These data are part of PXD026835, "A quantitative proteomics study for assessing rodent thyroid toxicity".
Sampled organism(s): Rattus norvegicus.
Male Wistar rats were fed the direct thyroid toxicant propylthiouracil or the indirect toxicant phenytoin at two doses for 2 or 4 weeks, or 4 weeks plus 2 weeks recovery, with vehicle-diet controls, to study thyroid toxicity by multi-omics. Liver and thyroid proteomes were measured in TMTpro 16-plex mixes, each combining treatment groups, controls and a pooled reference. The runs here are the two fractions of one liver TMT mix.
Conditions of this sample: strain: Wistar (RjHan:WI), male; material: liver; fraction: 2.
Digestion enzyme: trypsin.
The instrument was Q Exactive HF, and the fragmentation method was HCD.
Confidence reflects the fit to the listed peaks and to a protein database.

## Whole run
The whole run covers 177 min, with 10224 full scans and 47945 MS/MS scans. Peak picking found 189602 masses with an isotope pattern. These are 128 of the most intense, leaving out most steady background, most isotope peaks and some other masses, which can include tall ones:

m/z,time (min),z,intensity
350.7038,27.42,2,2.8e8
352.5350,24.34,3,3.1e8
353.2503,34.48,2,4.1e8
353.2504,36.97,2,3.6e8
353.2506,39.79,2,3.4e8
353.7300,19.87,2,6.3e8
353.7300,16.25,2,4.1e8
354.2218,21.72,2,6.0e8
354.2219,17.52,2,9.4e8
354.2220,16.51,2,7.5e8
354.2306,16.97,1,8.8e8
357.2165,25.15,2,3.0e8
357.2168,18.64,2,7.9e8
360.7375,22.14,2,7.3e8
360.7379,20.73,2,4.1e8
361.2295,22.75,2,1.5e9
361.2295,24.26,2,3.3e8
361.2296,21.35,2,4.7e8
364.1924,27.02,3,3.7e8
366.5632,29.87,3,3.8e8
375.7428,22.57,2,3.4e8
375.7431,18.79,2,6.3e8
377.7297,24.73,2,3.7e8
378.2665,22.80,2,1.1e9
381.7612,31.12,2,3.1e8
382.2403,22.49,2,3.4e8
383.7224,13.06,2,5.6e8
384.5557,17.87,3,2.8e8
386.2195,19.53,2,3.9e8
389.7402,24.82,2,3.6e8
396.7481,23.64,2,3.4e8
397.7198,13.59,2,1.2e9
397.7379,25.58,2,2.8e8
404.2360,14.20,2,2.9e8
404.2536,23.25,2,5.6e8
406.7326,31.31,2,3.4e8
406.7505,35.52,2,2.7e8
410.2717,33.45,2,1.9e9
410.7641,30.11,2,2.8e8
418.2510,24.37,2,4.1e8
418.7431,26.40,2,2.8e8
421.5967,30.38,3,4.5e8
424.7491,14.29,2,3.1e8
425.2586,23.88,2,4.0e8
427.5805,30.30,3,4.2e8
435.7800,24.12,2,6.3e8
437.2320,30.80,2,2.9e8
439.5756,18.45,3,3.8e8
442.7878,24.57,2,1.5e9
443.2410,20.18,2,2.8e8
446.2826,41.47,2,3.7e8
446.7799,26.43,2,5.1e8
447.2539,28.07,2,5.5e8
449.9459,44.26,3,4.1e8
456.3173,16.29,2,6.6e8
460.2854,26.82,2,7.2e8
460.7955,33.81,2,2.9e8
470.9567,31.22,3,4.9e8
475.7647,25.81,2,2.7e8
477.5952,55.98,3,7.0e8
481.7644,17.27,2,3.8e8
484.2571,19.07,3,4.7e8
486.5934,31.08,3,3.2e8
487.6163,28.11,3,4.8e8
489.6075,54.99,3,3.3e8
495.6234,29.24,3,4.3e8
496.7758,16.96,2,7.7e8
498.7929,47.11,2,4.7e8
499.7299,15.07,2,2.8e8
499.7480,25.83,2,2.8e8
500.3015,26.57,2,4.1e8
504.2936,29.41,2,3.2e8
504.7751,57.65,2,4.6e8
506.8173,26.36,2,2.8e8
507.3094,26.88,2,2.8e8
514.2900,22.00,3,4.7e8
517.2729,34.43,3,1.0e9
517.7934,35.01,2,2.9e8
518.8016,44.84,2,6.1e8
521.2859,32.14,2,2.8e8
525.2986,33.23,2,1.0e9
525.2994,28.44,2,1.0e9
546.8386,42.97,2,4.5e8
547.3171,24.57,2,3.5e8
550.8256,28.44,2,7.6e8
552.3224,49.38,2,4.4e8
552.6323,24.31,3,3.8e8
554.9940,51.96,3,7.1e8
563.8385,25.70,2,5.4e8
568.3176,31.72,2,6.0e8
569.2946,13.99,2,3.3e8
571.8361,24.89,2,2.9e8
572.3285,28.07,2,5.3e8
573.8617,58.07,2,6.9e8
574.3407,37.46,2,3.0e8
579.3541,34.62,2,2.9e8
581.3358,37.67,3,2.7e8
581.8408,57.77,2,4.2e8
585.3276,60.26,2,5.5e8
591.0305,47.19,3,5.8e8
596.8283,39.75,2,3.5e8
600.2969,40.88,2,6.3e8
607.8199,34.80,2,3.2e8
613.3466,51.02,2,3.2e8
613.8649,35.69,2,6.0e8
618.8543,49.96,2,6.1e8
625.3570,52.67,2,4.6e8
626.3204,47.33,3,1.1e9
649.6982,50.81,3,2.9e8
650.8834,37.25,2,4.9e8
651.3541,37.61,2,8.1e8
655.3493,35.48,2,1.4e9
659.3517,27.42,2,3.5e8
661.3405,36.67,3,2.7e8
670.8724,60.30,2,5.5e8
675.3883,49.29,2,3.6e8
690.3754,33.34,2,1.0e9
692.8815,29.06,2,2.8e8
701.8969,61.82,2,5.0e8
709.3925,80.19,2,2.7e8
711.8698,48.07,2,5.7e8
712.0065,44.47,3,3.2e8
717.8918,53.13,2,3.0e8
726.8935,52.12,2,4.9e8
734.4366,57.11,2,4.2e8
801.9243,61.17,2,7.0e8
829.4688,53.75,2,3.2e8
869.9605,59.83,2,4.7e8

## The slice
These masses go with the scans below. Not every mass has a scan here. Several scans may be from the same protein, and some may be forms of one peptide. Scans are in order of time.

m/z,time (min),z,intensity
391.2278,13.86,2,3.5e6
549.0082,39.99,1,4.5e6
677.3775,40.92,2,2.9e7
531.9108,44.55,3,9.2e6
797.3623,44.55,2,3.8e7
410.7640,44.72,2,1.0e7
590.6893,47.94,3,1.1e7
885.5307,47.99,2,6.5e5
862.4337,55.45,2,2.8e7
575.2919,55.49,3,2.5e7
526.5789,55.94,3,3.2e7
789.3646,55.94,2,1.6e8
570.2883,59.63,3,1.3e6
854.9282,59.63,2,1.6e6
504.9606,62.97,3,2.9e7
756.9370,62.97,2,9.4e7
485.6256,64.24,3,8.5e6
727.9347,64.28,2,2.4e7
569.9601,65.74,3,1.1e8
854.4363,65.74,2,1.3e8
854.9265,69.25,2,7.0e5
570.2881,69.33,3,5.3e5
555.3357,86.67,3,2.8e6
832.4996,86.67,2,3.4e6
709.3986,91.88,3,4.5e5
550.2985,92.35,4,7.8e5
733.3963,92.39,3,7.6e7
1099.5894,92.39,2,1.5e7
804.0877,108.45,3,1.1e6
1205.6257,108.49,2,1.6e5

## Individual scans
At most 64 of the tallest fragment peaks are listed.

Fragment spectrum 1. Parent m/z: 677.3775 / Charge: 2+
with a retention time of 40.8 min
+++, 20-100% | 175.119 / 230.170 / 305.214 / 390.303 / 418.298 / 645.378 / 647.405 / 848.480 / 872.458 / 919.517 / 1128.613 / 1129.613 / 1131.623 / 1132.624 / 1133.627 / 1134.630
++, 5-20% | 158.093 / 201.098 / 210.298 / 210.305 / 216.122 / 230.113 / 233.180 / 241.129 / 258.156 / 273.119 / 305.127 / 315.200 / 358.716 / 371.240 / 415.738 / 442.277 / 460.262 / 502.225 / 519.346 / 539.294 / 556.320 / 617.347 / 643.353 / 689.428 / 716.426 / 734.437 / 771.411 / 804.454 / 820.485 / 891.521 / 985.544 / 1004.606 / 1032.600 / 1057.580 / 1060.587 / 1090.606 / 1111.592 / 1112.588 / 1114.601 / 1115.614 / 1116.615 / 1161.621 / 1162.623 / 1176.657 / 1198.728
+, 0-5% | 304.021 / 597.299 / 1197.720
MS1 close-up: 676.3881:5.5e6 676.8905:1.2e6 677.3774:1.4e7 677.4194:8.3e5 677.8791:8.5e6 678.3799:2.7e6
What each peak is:
175.119 y1 +R
418.298 b1 +(tmtpro)-I
519.346 b2 +T
647.405 b3 +Q
734.437 b4 +S
848.480 b5 +N
919.517 b6 +A
1032.600 b7 +I
158.093 y1-NH3
258.156 y2-CH4SO
305.127 y2-NH3
371.240 y3-CH4SO
442.277 y4-CH4SO
556.320 y5-CH4SO
643.353 y6-CH4SO
771.411 y7-CH4SO
872.458 y8-CH4SO
716.426 b4-H2O
1161.621 b8-H2O
390.303 a1
820.485 a5
891.521 a6
1004.606 a7
645.378 prec-CH4SO++
273.119 SNA internal
305.214 intact tag
1162.623 b8-H2O isotope
Candidate: (tmtpro)-ITQSNAIM(ox)R (99%)

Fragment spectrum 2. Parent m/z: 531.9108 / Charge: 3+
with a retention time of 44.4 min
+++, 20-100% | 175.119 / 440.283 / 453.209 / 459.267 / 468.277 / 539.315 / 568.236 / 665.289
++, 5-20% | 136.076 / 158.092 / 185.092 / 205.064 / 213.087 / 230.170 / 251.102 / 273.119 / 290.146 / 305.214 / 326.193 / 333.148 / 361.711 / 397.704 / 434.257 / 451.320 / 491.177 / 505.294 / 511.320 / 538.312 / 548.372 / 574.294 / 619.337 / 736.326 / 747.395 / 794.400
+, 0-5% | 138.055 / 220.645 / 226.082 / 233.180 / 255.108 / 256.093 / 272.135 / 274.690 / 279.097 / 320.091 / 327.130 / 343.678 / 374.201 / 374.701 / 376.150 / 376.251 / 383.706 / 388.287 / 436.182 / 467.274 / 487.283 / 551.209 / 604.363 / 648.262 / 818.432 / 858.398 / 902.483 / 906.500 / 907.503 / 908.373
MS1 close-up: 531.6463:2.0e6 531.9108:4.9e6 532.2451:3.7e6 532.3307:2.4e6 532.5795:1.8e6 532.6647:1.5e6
What each peak is:
175.119 y1 +R
290.146 y2 +D
453.209 y3 +Y
568.236 y4 +D
665.289 y5 +P
333.148 y5++
736.326 y6 +A
908.373 y8 +GD
468.277 b1 +(tmtpro)-Y
539.315 b2 +A
858.398 b5 +M(ox)GD
158.092 y1-NH3
272.135 y2-H2O
273.119 y2-NH3
436.182 y3-NH3
551.209 y4-NH3
648.262 y5-NH3
794.400 b5-CH4SO
440.283 a1
511.320 a2
185.092 PD-CO internal
205.064 M(ox)G internal
213.087 PD internal
251.102 DY-CO internal
279.097 DY internal
320.091 M(ox)GD internal
376.150 PDY internal
491.177 PDYD internal
136.076 Y immonium
305.214 intact tag
Candidate: (tmtpro)-YAM(ox)GDAPDYDR (98%)

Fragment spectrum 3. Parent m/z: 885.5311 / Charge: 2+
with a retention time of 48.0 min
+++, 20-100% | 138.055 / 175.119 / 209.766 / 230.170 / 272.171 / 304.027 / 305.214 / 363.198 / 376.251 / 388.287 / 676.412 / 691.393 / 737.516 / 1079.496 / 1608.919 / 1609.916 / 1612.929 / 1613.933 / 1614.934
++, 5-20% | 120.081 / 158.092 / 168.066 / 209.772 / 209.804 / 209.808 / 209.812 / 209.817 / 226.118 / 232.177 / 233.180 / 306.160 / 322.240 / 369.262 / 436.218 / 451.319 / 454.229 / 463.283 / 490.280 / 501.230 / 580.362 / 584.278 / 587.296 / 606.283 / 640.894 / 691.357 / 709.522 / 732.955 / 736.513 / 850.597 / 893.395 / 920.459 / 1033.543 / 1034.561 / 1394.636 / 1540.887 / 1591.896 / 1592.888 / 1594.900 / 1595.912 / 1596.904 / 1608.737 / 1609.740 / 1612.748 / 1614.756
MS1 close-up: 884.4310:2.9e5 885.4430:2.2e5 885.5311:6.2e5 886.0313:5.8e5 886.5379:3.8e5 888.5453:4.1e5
What each peak is:
175.119 y1 +R
306.160 y2 +M
490.280 y4 +AI
691.357 y6 +SN
920.459 y8 +TQ
1033.543 y9 +I
737.516 b1 +(tmtpro)-K(tmtpro)
850.597 b2 +I
640.894 b6++
676.412 b7++ +A
732.955 b8++ +I
158.092 y1-NH3
587.296 y5-NH3
709.522 a1
305.214 intact tag
Candidate: (tmtpro)-K(tmtpro)ITQSNAIMR (99%)

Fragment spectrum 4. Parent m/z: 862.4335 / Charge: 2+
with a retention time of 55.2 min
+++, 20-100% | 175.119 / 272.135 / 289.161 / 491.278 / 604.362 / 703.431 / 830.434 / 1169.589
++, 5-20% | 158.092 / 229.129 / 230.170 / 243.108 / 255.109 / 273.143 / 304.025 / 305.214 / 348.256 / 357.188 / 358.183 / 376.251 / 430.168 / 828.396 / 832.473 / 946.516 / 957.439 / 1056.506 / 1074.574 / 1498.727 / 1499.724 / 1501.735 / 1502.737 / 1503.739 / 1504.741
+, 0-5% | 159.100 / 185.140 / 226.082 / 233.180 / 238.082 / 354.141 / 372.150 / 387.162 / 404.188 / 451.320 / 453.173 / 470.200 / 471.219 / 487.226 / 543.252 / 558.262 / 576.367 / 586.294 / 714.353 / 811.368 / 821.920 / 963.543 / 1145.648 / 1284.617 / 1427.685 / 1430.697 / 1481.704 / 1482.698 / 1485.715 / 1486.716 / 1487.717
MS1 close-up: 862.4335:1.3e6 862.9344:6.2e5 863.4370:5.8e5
What each peak is:
175.119 y1 +R
289.161 y2 +N
404.188 y3 +D
376.251 b1 +(tmtpro)-A
491.278 b2 +D
604.362 b3 +I
703.431 b4 +V
832.473 b5 +E
946.516 b6 +N
1074.574 b7 +Q
158.092 y1-NH3
272.135 y2-NH3
387.162 y3-NH3
487.226 y4-CH4SO
586.294 y5-CH4SO
714.353 y6-CH4SO
828.396 y7-CH4SO
957.439 y8-CH4SO
1056.506 y9-CH4SO
1169.589 y10-CH4SO
1284.617 y11-CH4SO
348.256 a1
576.367 a3
830.434 prec-CH4SO++
243.108 NQ internal
354.141 ENQ-H2O internal
372.150 ENQ internal
471.219 VENQ internal
305.214 intact tag
Candidate: (tmtpro)-ADIVENQVM(ox)DNR (99%)

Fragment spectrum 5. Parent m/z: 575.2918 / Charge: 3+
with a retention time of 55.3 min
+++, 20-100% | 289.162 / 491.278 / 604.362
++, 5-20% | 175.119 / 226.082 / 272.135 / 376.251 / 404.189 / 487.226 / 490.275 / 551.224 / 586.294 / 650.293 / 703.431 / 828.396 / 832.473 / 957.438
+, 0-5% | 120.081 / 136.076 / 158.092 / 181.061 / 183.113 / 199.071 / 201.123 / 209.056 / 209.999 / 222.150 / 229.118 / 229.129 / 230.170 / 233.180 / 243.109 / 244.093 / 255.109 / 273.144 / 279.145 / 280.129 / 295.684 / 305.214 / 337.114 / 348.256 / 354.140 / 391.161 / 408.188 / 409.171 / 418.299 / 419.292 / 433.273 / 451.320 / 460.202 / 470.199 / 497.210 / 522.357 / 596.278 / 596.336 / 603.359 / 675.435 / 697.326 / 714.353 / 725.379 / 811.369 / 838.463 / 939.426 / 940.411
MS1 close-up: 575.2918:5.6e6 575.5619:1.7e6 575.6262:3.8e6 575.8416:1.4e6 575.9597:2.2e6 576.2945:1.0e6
Same neutral mass as scan 4, in a different charge state and at about the same time. Shared peaks include scan 4's b1, b2, b3, b4, b5, y1, y2 and y3.
What each peak is:
175.119 y1 +R
289.162 y2 +N
404.189 y3 +D
551.224 y4 +M(ox)
650.293 y5 +V
376.251 b1 +(tmtpro)-A
491.278 b2 +D
604.362 b3 +I
703.431 b4 +V
832.473 b5 +E
158.092 y1-NH3
272.135 y2-NH3
487.226 y4-CH4SO
586.294 y5-CH4SO
714.353 y6-CH4SO
828.396 y7-CH4SO
957.438 y8-CH4SO
348.256 a1
675.435 a4
201.123 DI-CO internal
226.082 EN-H2O internal
229.118 DI internal
243.109 NQ internal
244.093 EN internal
305.214 intact tag
Candidate: (tmtpro)-ADIVENQVM(ox)DNR (99%)

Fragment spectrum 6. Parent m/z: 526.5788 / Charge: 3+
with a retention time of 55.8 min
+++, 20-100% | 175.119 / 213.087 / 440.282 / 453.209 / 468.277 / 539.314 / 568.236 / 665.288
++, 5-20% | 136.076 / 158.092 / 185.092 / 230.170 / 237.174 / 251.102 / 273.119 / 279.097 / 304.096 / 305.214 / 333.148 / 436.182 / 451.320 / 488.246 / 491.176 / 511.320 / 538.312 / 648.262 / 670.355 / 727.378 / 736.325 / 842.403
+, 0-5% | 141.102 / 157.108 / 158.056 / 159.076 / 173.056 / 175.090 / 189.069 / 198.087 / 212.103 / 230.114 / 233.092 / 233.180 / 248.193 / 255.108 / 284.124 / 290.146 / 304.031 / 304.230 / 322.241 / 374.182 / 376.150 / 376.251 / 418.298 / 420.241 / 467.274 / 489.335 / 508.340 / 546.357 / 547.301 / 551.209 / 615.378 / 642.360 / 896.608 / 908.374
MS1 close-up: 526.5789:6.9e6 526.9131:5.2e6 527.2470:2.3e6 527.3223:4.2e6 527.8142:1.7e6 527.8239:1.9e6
Compared with scan 2, the neutral mass is about 16.00 Da lighter. The peaks in common include that scan's y1, y2, y3, y4, y5, y5++, y6 and y8. Shifted by that mass: that scan's b5 to 842.403.
What each peak is:
175.119 y1 +R
290.146 y2 +D
453.209 y3 +Y
568.236 y4 +D
665.288 y5 +P
333.148 y5++
736.325 y6 +A
908.374 y8 +GD
468.277 b1 +(tmtpro)-Y
539.314 b2 +A
670.355 b3 +M
727.378 b4 +G
842.403 b5 +D
157.108 y1-H2O
158.092 y1-NH3
273.119 y2-NH3
436.182 y3-NH3
551.209 y4-NH3
648.262 y5-NH3
440.282 a1
511.320 a2
642.360 a3
173.056 GD internal
185.092 PD-CO internal
189.069 MG internal
213.087 PD internal
251.102 DY-CO internal
279.097 DY internal
284.124 DAP internal
304.096 MGD internal
376.150 PDY internal
491.176 PDYD internal
136.076 Y immonium
305.214 intact tag
Candidate: (tmtpro)-YAMGDAPDYDR (99%)

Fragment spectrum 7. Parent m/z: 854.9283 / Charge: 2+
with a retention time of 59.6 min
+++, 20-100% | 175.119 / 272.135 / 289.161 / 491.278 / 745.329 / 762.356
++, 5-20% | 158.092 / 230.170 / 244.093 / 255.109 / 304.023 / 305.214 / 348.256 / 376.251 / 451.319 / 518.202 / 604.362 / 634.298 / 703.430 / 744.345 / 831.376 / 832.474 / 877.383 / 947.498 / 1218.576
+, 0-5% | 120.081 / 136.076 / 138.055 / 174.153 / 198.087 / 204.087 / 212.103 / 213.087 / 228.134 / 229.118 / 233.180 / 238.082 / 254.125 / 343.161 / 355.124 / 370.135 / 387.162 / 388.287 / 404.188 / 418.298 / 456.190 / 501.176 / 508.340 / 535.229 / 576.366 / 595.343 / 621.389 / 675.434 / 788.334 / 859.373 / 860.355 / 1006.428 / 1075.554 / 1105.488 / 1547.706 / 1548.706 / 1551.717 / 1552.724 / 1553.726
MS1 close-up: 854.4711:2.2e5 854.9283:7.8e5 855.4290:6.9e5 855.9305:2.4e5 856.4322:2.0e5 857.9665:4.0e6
Compared with scan 4, the neutral mass is about 15.01 Da lighter. Shared peaks include that scan's b1, b2, b3, b4, b5, y1, y2 and y3.
What each peak is:
175.119 y1 +R
289.161 y2 +N
404.188 y3 +D
535.229 y4 +M
634.298 y5 +V
762.356 y6 +Q
877.383 y7 +N(deam)
1006.428 y8 +E
1105.488 y9 +V
1218.576 y10 +I
376.251 b1 +(tmtpro)-A
491.278 b2 +D
604.362 b3 +I
703.430 b4 +V
832.474 b5 +E
947.498 b6 +N(deam)
1075.554 b7 +Q
158.092 y1-NH3
272.135 y2-NH3
387.162 y3-NH3
518.202 y4-NH3
744.345 y6-H2O
745.329 y6-NH3
859.373 y7-H2O
860.355 y7-NH3
348.256 a1
576.366 a3
675.434 a4
228.134 QV internal
229.118 DI internal
244.093 N(deam)Q internal
343.161 N(deam)QV internal
305.214 intact tag
Candidate: (tmtpro)-ADIVEN(deam)QVMDNR (99%)

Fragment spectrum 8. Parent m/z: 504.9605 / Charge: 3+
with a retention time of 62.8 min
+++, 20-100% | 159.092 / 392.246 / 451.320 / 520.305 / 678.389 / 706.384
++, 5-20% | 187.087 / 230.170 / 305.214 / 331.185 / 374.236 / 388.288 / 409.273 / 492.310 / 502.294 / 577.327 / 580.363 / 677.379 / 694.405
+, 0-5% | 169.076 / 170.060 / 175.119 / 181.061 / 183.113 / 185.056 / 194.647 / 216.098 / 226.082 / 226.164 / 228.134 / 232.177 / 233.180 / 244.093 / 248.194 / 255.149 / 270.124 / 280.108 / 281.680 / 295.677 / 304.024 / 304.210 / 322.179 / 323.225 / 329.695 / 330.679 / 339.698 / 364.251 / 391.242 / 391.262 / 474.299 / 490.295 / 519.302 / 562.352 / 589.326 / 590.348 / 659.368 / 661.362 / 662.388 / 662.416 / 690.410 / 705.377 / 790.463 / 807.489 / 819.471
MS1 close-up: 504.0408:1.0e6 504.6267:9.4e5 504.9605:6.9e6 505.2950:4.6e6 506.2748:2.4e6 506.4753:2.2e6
What each peak is:
451.320 y1 +K(tmtpro)
226.164 y1++
580.363 y2 +E
694.405 y3 +N
807.489 y4 +L
392.246 b1 +(tmtpro)-S
520.305 b2 +Q
706.384 b3 +W
819.471 b4 +L
562.352 y2-H2O
281.680 y2-H2O++
677.379 y3-NH3
790.463 y4-NH3
502.294 b2-H2O
364.251 a1
492.310 a2
678.389 a3
216.098 NE-CO internal
226.082 NE-H2O internal
228.134 LN internal
244.093 NE internal
159.092 W immonium
305.214 intact tag
Candidate: (tmtpro)-SQWLNEK(tmtpro) (99%)

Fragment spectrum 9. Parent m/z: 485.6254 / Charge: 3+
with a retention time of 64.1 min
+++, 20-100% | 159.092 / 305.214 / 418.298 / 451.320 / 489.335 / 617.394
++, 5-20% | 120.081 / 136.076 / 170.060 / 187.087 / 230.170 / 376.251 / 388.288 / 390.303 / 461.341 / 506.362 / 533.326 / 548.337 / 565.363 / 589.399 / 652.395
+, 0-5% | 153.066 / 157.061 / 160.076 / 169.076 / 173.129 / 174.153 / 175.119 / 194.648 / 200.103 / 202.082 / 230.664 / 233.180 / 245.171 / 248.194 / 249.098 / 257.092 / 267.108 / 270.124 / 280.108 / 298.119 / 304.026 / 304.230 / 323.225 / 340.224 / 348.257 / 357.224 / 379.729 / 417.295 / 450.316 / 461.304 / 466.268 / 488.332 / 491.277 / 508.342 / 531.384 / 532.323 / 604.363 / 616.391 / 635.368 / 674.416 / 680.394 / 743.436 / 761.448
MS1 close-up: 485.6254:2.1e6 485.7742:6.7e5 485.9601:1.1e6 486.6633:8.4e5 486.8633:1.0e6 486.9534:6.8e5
What each peak is:
451.320 y1 +K(tmtpro)
565.363 y2 +N
652.395 y3 +S
418.298 b1 +(tmtpro)-L
489.335 b2 +A
617.394 b3 +Q
548.337 y2-NH3
635.368 y3-NH3
390.303 a1
461.341 a2
589.399 a3
200.103 AQ internal
202.082 SN internal
159.092 W immonium
305.214 intact tag
Candidate: (tmtpro)-LAQWSNK(tmtpro) (95%)

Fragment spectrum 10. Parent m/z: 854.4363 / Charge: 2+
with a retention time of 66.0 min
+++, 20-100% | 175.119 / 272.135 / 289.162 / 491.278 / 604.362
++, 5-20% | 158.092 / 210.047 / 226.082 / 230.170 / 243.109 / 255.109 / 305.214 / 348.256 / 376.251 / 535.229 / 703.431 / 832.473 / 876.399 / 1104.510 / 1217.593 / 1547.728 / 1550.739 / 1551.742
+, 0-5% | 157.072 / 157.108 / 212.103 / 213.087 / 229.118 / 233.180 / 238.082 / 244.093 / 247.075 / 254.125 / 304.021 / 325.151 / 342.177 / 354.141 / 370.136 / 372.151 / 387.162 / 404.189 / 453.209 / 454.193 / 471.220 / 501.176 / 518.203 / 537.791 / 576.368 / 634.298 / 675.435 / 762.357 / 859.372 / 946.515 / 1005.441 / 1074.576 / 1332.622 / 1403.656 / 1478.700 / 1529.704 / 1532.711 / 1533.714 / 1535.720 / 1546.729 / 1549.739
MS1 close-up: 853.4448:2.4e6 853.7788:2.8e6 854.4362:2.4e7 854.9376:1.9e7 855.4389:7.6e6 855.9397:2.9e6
Relative to scan 7, the neutral mass is about 0.98 Da lighter. Recurring here: scan 7's b4, b5, y1, y2, y3, y4, y5 and y6. Shifted by that mass: that scan's b6 to 946.515, b7 to 1074.576, y7 to 876.399, y8 to 1005.441, y9 to 1104.510.
What each peak is:
175.119 y1 +R
289.162 y2 +N
404.189 y3 +D
535.229 y4 +M
634.298 y5 +V
762.357 y6 +Q
876.399 y7 +N
1005.441 y8 +E
1104.510 y9 +V
1217.593 y10 +I
1332.622 y11 +D
376.251 b1 +(tmtpro)-A
491.278 b2 +D
604.362 b3 +I
703.431 b4 +V
832.473 b5 +E
946.515 b6 +N
1074.576 b7 +Q
157.108 y1-H2O
158.092 y1-NH3
272.135 y2-NH3
387.162 y3-NH3
518.203 y4-NH3
859.372 y7-NH3
348.256 a1
576.368 a3
675.435 a4
226.082 EN-H2O internal
229.118 DI internal
243.109 NQ internal
244.093 EN internal
247.075 MD internal
342.177 NQV internal
354.141 ENQ-H2O internal
372.151 ENQ internal
471.220 VENQ internal
305.214 intact tag
Candidate: (tmtpro)-ADIVENQVMDNR (99%)

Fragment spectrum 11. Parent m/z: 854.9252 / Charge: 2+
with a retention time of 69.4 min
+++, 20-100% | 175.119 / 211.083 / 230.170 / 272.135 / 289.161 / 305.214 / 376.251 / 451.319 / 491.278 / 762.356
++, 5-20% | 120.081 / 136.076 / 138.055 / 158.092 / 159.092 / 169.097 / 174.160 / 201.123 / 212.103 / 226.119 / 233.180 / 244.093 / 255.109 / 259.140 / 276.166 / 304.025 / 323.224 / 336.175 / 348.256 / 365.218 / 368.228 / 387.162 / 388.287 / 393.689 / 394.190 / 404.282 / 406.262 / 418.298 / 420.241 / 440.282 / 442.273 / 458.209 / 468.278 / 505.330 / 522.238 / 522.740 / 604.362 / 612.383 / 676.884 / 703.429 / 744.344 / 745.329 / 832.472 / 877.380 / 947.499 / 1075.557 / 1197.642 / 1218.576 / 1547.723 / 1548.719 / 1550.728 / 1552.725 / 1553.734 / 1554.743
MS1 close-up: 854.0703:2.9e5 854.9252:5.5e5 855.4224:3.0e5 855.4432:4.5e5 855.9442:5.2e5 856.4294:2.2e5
Same precursor as scan 7, but 10 min later. Recurring here: that scan's b5, b6, b7, y1, y2, y6, y7 and y10.
What each peak is:
175.119 y1 +R
289.161 y2 +N
762.356 y6
877.380 y7 +N(deam)
1218.576 y10 +IVE
376.251 b1 +(tmtpro)-A
491.278 b2 +D
604.362 b3 +I
703.429 b4 +V
832.472 b5 +E
947.499 b6 +N(deam)
1075.557 b7 +Q
158.092 y1-NH3
272.135 y2-NH3
387.162 y3-NH3
744.344 y6-H2O
745.329 y6-NH3
348.256 a1
244.093 N(deam)Q internal
305.214 intact tag
Candidate: (tmtpro)-ADIVEN(deam)QVMDNR (99%)

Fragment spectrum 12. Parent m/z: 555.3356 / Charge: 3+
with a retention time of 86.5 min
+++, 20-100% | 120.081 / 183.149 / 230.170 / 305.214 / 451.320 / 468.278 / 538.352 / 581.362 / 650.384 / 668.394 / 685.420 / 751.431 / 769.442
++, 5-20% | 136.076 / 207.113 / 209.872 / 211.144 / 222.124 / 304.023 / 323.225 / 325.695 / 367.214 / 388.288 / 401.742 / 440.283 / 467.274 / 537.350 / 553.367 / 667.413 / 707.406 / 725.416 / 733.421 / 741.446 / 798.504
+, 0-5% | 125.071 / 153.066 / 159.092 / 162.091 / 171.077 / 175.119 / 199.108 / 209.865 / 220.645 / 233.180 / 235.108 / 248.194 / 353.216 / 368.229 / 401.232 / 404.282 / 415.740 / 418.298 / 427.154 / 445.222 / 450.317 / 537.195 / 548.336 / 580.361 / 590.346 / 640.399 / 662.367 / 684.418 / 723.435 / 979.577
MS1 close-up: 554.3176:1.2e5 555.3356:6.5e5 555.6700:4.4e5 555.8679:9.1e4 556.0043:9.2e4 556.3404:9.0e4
What each peak is:
451.320 y1 +K(tmtpro)
538.352 y2 +S
685.420 y3 +F
798.504 y4 +I
468.278 b1 +(tmtpro)-Y
581.362 b2 +L
668.394 b3 +S
769.442 b4 +T
979.577 b6 +PI
667.413 y3-H2O
590.346 y8-NH3++
650.384 b3-H2O
751.431 b4-H2O
440.283 a1
553.367 a2
640.399 a3
741.446 a4
183.149 PI-CO internal
199.108 TP internal
207.113 FS-CO internal
211.144 PI internal
235.108 FS internal
120.081 F immonium
136.076 Y immonium
305.214 intact tag
Candidate: (tmtpro)-YLSTPIFSK(tmtpro) (99%)

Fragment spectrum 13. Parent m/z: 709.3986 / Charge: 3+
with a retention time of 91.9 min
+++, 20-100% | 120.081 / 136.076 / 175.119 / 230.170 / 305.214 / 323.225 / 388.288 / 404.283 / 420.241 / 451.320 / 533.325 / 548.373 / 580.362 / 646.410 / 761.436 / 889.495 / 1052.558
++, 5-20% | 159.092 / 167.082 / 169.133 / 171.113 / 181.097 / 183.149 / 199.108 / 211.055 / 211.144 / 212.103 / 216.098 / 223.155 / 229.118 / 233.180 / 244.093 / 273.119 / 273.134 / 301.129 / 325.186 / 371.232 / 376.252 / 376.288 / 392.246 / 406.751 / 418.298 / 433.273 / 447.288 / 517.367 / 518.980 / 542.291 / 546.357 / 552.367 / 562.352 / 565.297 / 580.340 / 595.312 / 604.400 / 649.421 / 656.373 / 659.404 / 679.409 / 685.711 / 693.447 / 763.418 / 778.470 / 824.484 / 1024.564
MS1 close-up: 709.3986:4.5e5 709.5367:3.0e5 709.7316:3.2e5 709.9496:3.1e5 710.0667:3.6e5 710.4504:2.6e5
What each peak is:
451.320 y1 +K(tmtpro)
548.373 y2 +P
824.484 y4 +FE
420.241 b1 +(tmtpro)-D
533.325 b2 +I
646.410 b3 +L
761.436 b4 +D
889.495 b5 +Q
1052.558 b6 +Y
595.312 b7++ +H
659.404 y3-H2O
392.246 a1
1024.564 a6
216.098 DQ-CO internal
229.118 LD internal
244.093 DQ internal
273.134 YH-CO internal
301.129 YH internal
120.081 F immonium
136.076 Y immonium
305.214 intact tag
Candidate: (tmtpro)-DILDQYHIFEPK(tmtpro) (99%)

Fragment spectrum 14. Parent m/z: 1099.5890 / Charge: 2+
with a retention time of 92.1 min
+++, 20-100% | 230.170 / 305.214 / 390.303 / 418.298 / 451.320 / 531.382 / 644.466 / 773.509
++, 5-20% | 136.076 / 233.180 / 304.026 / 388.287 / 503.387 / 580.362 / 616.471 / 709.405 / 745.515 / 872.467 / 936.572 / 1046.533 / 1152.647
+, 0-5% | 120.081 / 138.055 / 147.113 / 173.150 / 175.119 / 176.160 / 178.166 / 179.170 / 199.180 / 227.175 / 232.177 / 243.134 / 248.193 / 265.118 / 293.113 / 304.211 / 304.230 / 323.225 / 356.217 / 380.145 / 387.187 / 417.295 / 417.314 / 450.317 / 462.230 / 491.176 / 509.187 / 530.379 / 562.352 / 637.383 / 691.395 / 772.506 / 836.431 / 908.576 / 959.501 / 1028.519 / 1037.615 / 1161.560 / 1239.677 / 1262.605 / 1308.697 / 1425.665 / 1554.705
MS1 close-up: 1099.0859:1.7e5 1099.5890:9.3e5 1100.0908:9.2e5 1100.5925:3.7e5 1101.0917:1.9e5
What each peak is:
451.320 y1 +K(tmtpro)
580.362 y2 +E
709.405 y3 +E
872.467 y4 +Y
959.501 y5 +S
1046.533 y6 +S
1161.560 y7 +D
1262.605 y8 +T
1425.665 y9 +Y
1554.705 y10 +E
418.298 b1 +(tmtpro)-L
531.382 b2 +L
644.466 b3 +L
773.509 b4 +E
936.572 b5 +Y
1037.615 b6 +T
1152.647 b7 +D
1239.677 b8 +S
562.352 y2-H2O
691.395 y3-H2O
1028.519 y6-H2O
1308.697 b9-H2O
390.303 a1
503.387 a2
616.471 a3
745.515 a4
908.576 a5
199.180 LL-CO internal
227.175 LL internal
243.134 LE internal
265.118 YT internal
293.113 EY internal
356.217 LLE internal
380.145 YTD internal
509.187 EYTD internal
136.076 Y immonium
305.214 intact tag
Candidate: (tmtpro)-LLLEYTDSSYEEK(tmtpro) (99%)

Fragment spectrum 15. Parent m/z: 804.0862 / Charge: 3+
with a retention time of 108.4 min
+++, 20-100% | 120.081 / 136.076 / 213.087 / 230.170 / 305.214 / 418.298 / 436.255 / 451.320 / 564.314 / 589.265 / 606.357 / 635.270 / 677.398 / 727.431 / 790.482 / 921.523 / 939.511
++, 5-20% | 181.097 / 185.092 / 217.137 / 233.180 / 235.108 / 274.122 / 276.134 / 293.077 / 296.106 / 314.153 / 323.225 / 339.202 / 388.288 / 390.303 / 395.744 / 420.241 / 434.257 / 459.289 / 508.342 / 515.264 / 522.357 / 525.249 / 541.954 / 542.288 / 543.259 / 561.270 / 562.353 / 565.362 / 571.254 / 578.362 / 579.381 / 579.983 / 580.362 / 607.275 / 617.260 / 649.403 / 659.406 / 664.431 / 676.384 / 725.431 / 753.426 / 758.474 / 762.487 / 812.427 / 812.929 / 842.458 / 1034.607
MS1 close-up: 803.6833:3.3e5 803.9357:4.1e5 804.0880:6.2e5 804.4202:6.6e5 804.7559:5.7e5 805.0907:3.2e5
What each peak is:
451.320 y1 +K(tmtpro)
580.362 y2 +E
727.431 y3 +F
842.458 y4 +D
939.511 y5 +P
436.255 b1 +(tmtpro)-M
564.314 b2 +Q
677.398 b3 +L
790.482 b4 +I
921.523 b5 +M
1034.607 b6 +L
562.353 y2-H2O
649.403 a3
762.487 a4
185.092 PD-CO internal
213.087 PD internal
274.122 LC(cam) internal
120.081 F immonium
136.076 Y immonium
305.214 intact tag
Candidate: (tmtpro)-MQLIMLC(cam)YNPDFEK(tmtpro) (99%)

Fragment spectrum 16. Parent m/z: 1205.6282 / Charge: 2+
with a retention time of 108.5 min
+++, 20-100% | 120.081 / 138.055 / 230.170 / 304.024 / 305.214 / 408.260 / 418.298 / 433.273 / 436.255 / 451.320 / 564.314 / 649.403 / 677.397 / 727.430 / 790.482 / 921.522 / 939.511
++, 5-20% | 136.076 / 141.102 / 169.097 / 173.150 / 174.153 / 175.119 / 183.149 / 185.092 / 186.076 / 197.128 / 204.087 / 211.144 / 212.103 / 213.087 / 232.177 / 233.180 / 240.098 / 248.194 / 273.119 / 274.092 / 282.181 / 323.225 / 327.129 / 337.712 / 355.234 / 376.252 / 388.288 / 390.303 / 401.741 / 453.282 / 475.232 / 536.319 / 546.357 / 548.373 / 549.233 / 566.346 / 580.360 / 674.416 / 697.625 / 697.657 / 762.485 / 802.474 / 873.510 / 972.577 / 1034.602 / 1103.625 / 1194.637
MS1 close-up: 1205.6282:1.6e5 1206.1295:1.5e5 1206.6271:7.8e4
Same neutral mass as scan 15, at another charge and at about the same time. The peaks in common include scan 15's b3, b4, b5, b6, y1, y2, y3 and y5.
What each peak is:
451.320 y1 +K(tmtpro)
580.360 y2 +E
727.430 y3 +F
939.511 y5 +PD
436.255 b1 +(tmtpro)-M
564.314 b2 +Q
677.397 b3 +L
790.482 b4 +I
921.522 b5 +M
1034.602 b6 +L
1194.637 b7 +C(cam)
408.260 a1
536.319 a2
649.403 a3
762.485 a4
185.092 PD-CO internal
212.103 NP internal
213.087 PD internal
327.129 NPD internal
355.234 QLI internal
120.081 F immonium
136.076 Y immonium
305.214 intact tag
Candidate: (tmtpro)-MQLIMLC(cam)YNPDFEK(tmtpro) (99%)

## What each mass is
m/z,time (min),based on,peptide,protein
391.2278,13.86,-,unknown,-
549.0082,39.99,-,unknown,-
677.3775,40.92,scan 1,(tmtpro)-ITQSNAIM(ox)R,Gstm1
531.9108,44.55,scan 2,(tmtpro)-YAM(ox)GDAPDYDR,Gstm1
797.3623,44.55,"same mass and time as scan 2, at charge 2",(tmtpro)-YAM(ox)GDAPDYDR,Gstm1
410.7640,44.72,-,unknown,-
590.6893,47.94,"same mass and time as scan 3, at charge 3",(tmtpro)-K(tmtpro)ITQSNAIMR,Gstm1
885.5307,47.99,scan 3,(tmtpro)-K(tmtpro)ITQSNAIMR,Gstm1
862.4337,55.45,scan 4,(tmtpro)-ADIVENQVM(ox)DNR,Gstm1
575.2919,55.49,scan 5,(tmtpro)-ADIVENQVM(ox)DNR,Gstm1
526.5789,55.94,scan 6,(tmtpro)-YAMGDAPDYDR,Gstm1
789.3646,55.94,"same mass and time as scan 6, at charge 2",(tmtpro)-YAMGDAPDYDR,Gstm1
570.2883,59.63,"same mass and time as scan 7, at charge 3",(tmtpro)-ADIVEN(deam)QVMDNR,Gstm1
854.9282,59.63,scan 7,(tmtpro)-ADIVEN(deam)QVMDNR,Gstm1
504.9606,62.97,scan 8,(tmtpro)-SQWLNEK(tmtpro),Gstm1 (or a close relative)
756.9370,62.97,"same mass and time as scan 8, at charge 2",(tmtpro)-SQWLNEK(tmtpro),Gstm1 (or a close relative)
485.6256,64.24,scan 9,(tmtpro)-LAQWSNK(tmtpro),Gstm1
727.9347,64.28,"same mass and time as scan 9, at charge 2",(tmtpro)-LAQWSNK(tmtpro),Gstm1
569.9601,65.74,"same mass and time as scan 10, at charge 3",(tmtpro)-ADIVENQVMDNR,Gstm1
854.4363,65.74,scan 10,(tmtpro)-ADIVENQVMDNR,Gstm1
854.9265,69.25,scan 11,(tmtpro)-ADIVEN(deam)QVMDNR,Gstm1
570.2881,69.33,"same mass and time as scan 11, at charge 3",(tmtpro)-ADIVEN(deam)QVMDNR,Gstm1
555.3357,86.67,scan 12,(tmtpro)-YLSTPIFSK(tmtpro),Gstm1
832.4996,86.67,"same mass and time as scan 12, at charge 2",(tmtpro)-YLSTPIFSK(tmtpro),Gstm1
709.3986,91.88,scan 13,(tmtpro)-DILDQYHIFEPK(tmtpro),Gstm1
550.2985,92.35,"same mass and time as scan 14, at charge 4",(tmtpro)-LLLEYTDSSYEEK(tmtpro),Gstm1 (or a close relative)
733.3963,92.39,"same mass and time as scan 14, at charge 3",(tmtpro)-LLLEYTDSSYEEK(tmtpro),Gstm1 (or a close relative)
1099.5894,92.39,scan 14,(tmtpro)-LLLEYTDSSYEEK(tmtpro),Gstm1 (or a close relative)
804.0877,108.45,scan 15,(tmtpro)-MQLIMLC(cam)YNPDFEK(tmtpro),Gstm1
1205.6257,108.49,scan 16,(tmtpro)-MQLIMLC(cam)YNPDFEK(tmtpro),Gstm1

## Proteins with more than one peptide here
- Scans 1, 2, 3, 4, 5, 6, 7, 8, 9, 10, 11, 12, 13, 14, 15 and 16: 10 peptides of Glutathione S-transferase Mu 1 (Gstm1, P04905). These scans cover residues 19-31, 33-50, 69-78, 97-122, 162-173 and 203-218 of its 218 residues. 2 of the peptides could also come from a close relative.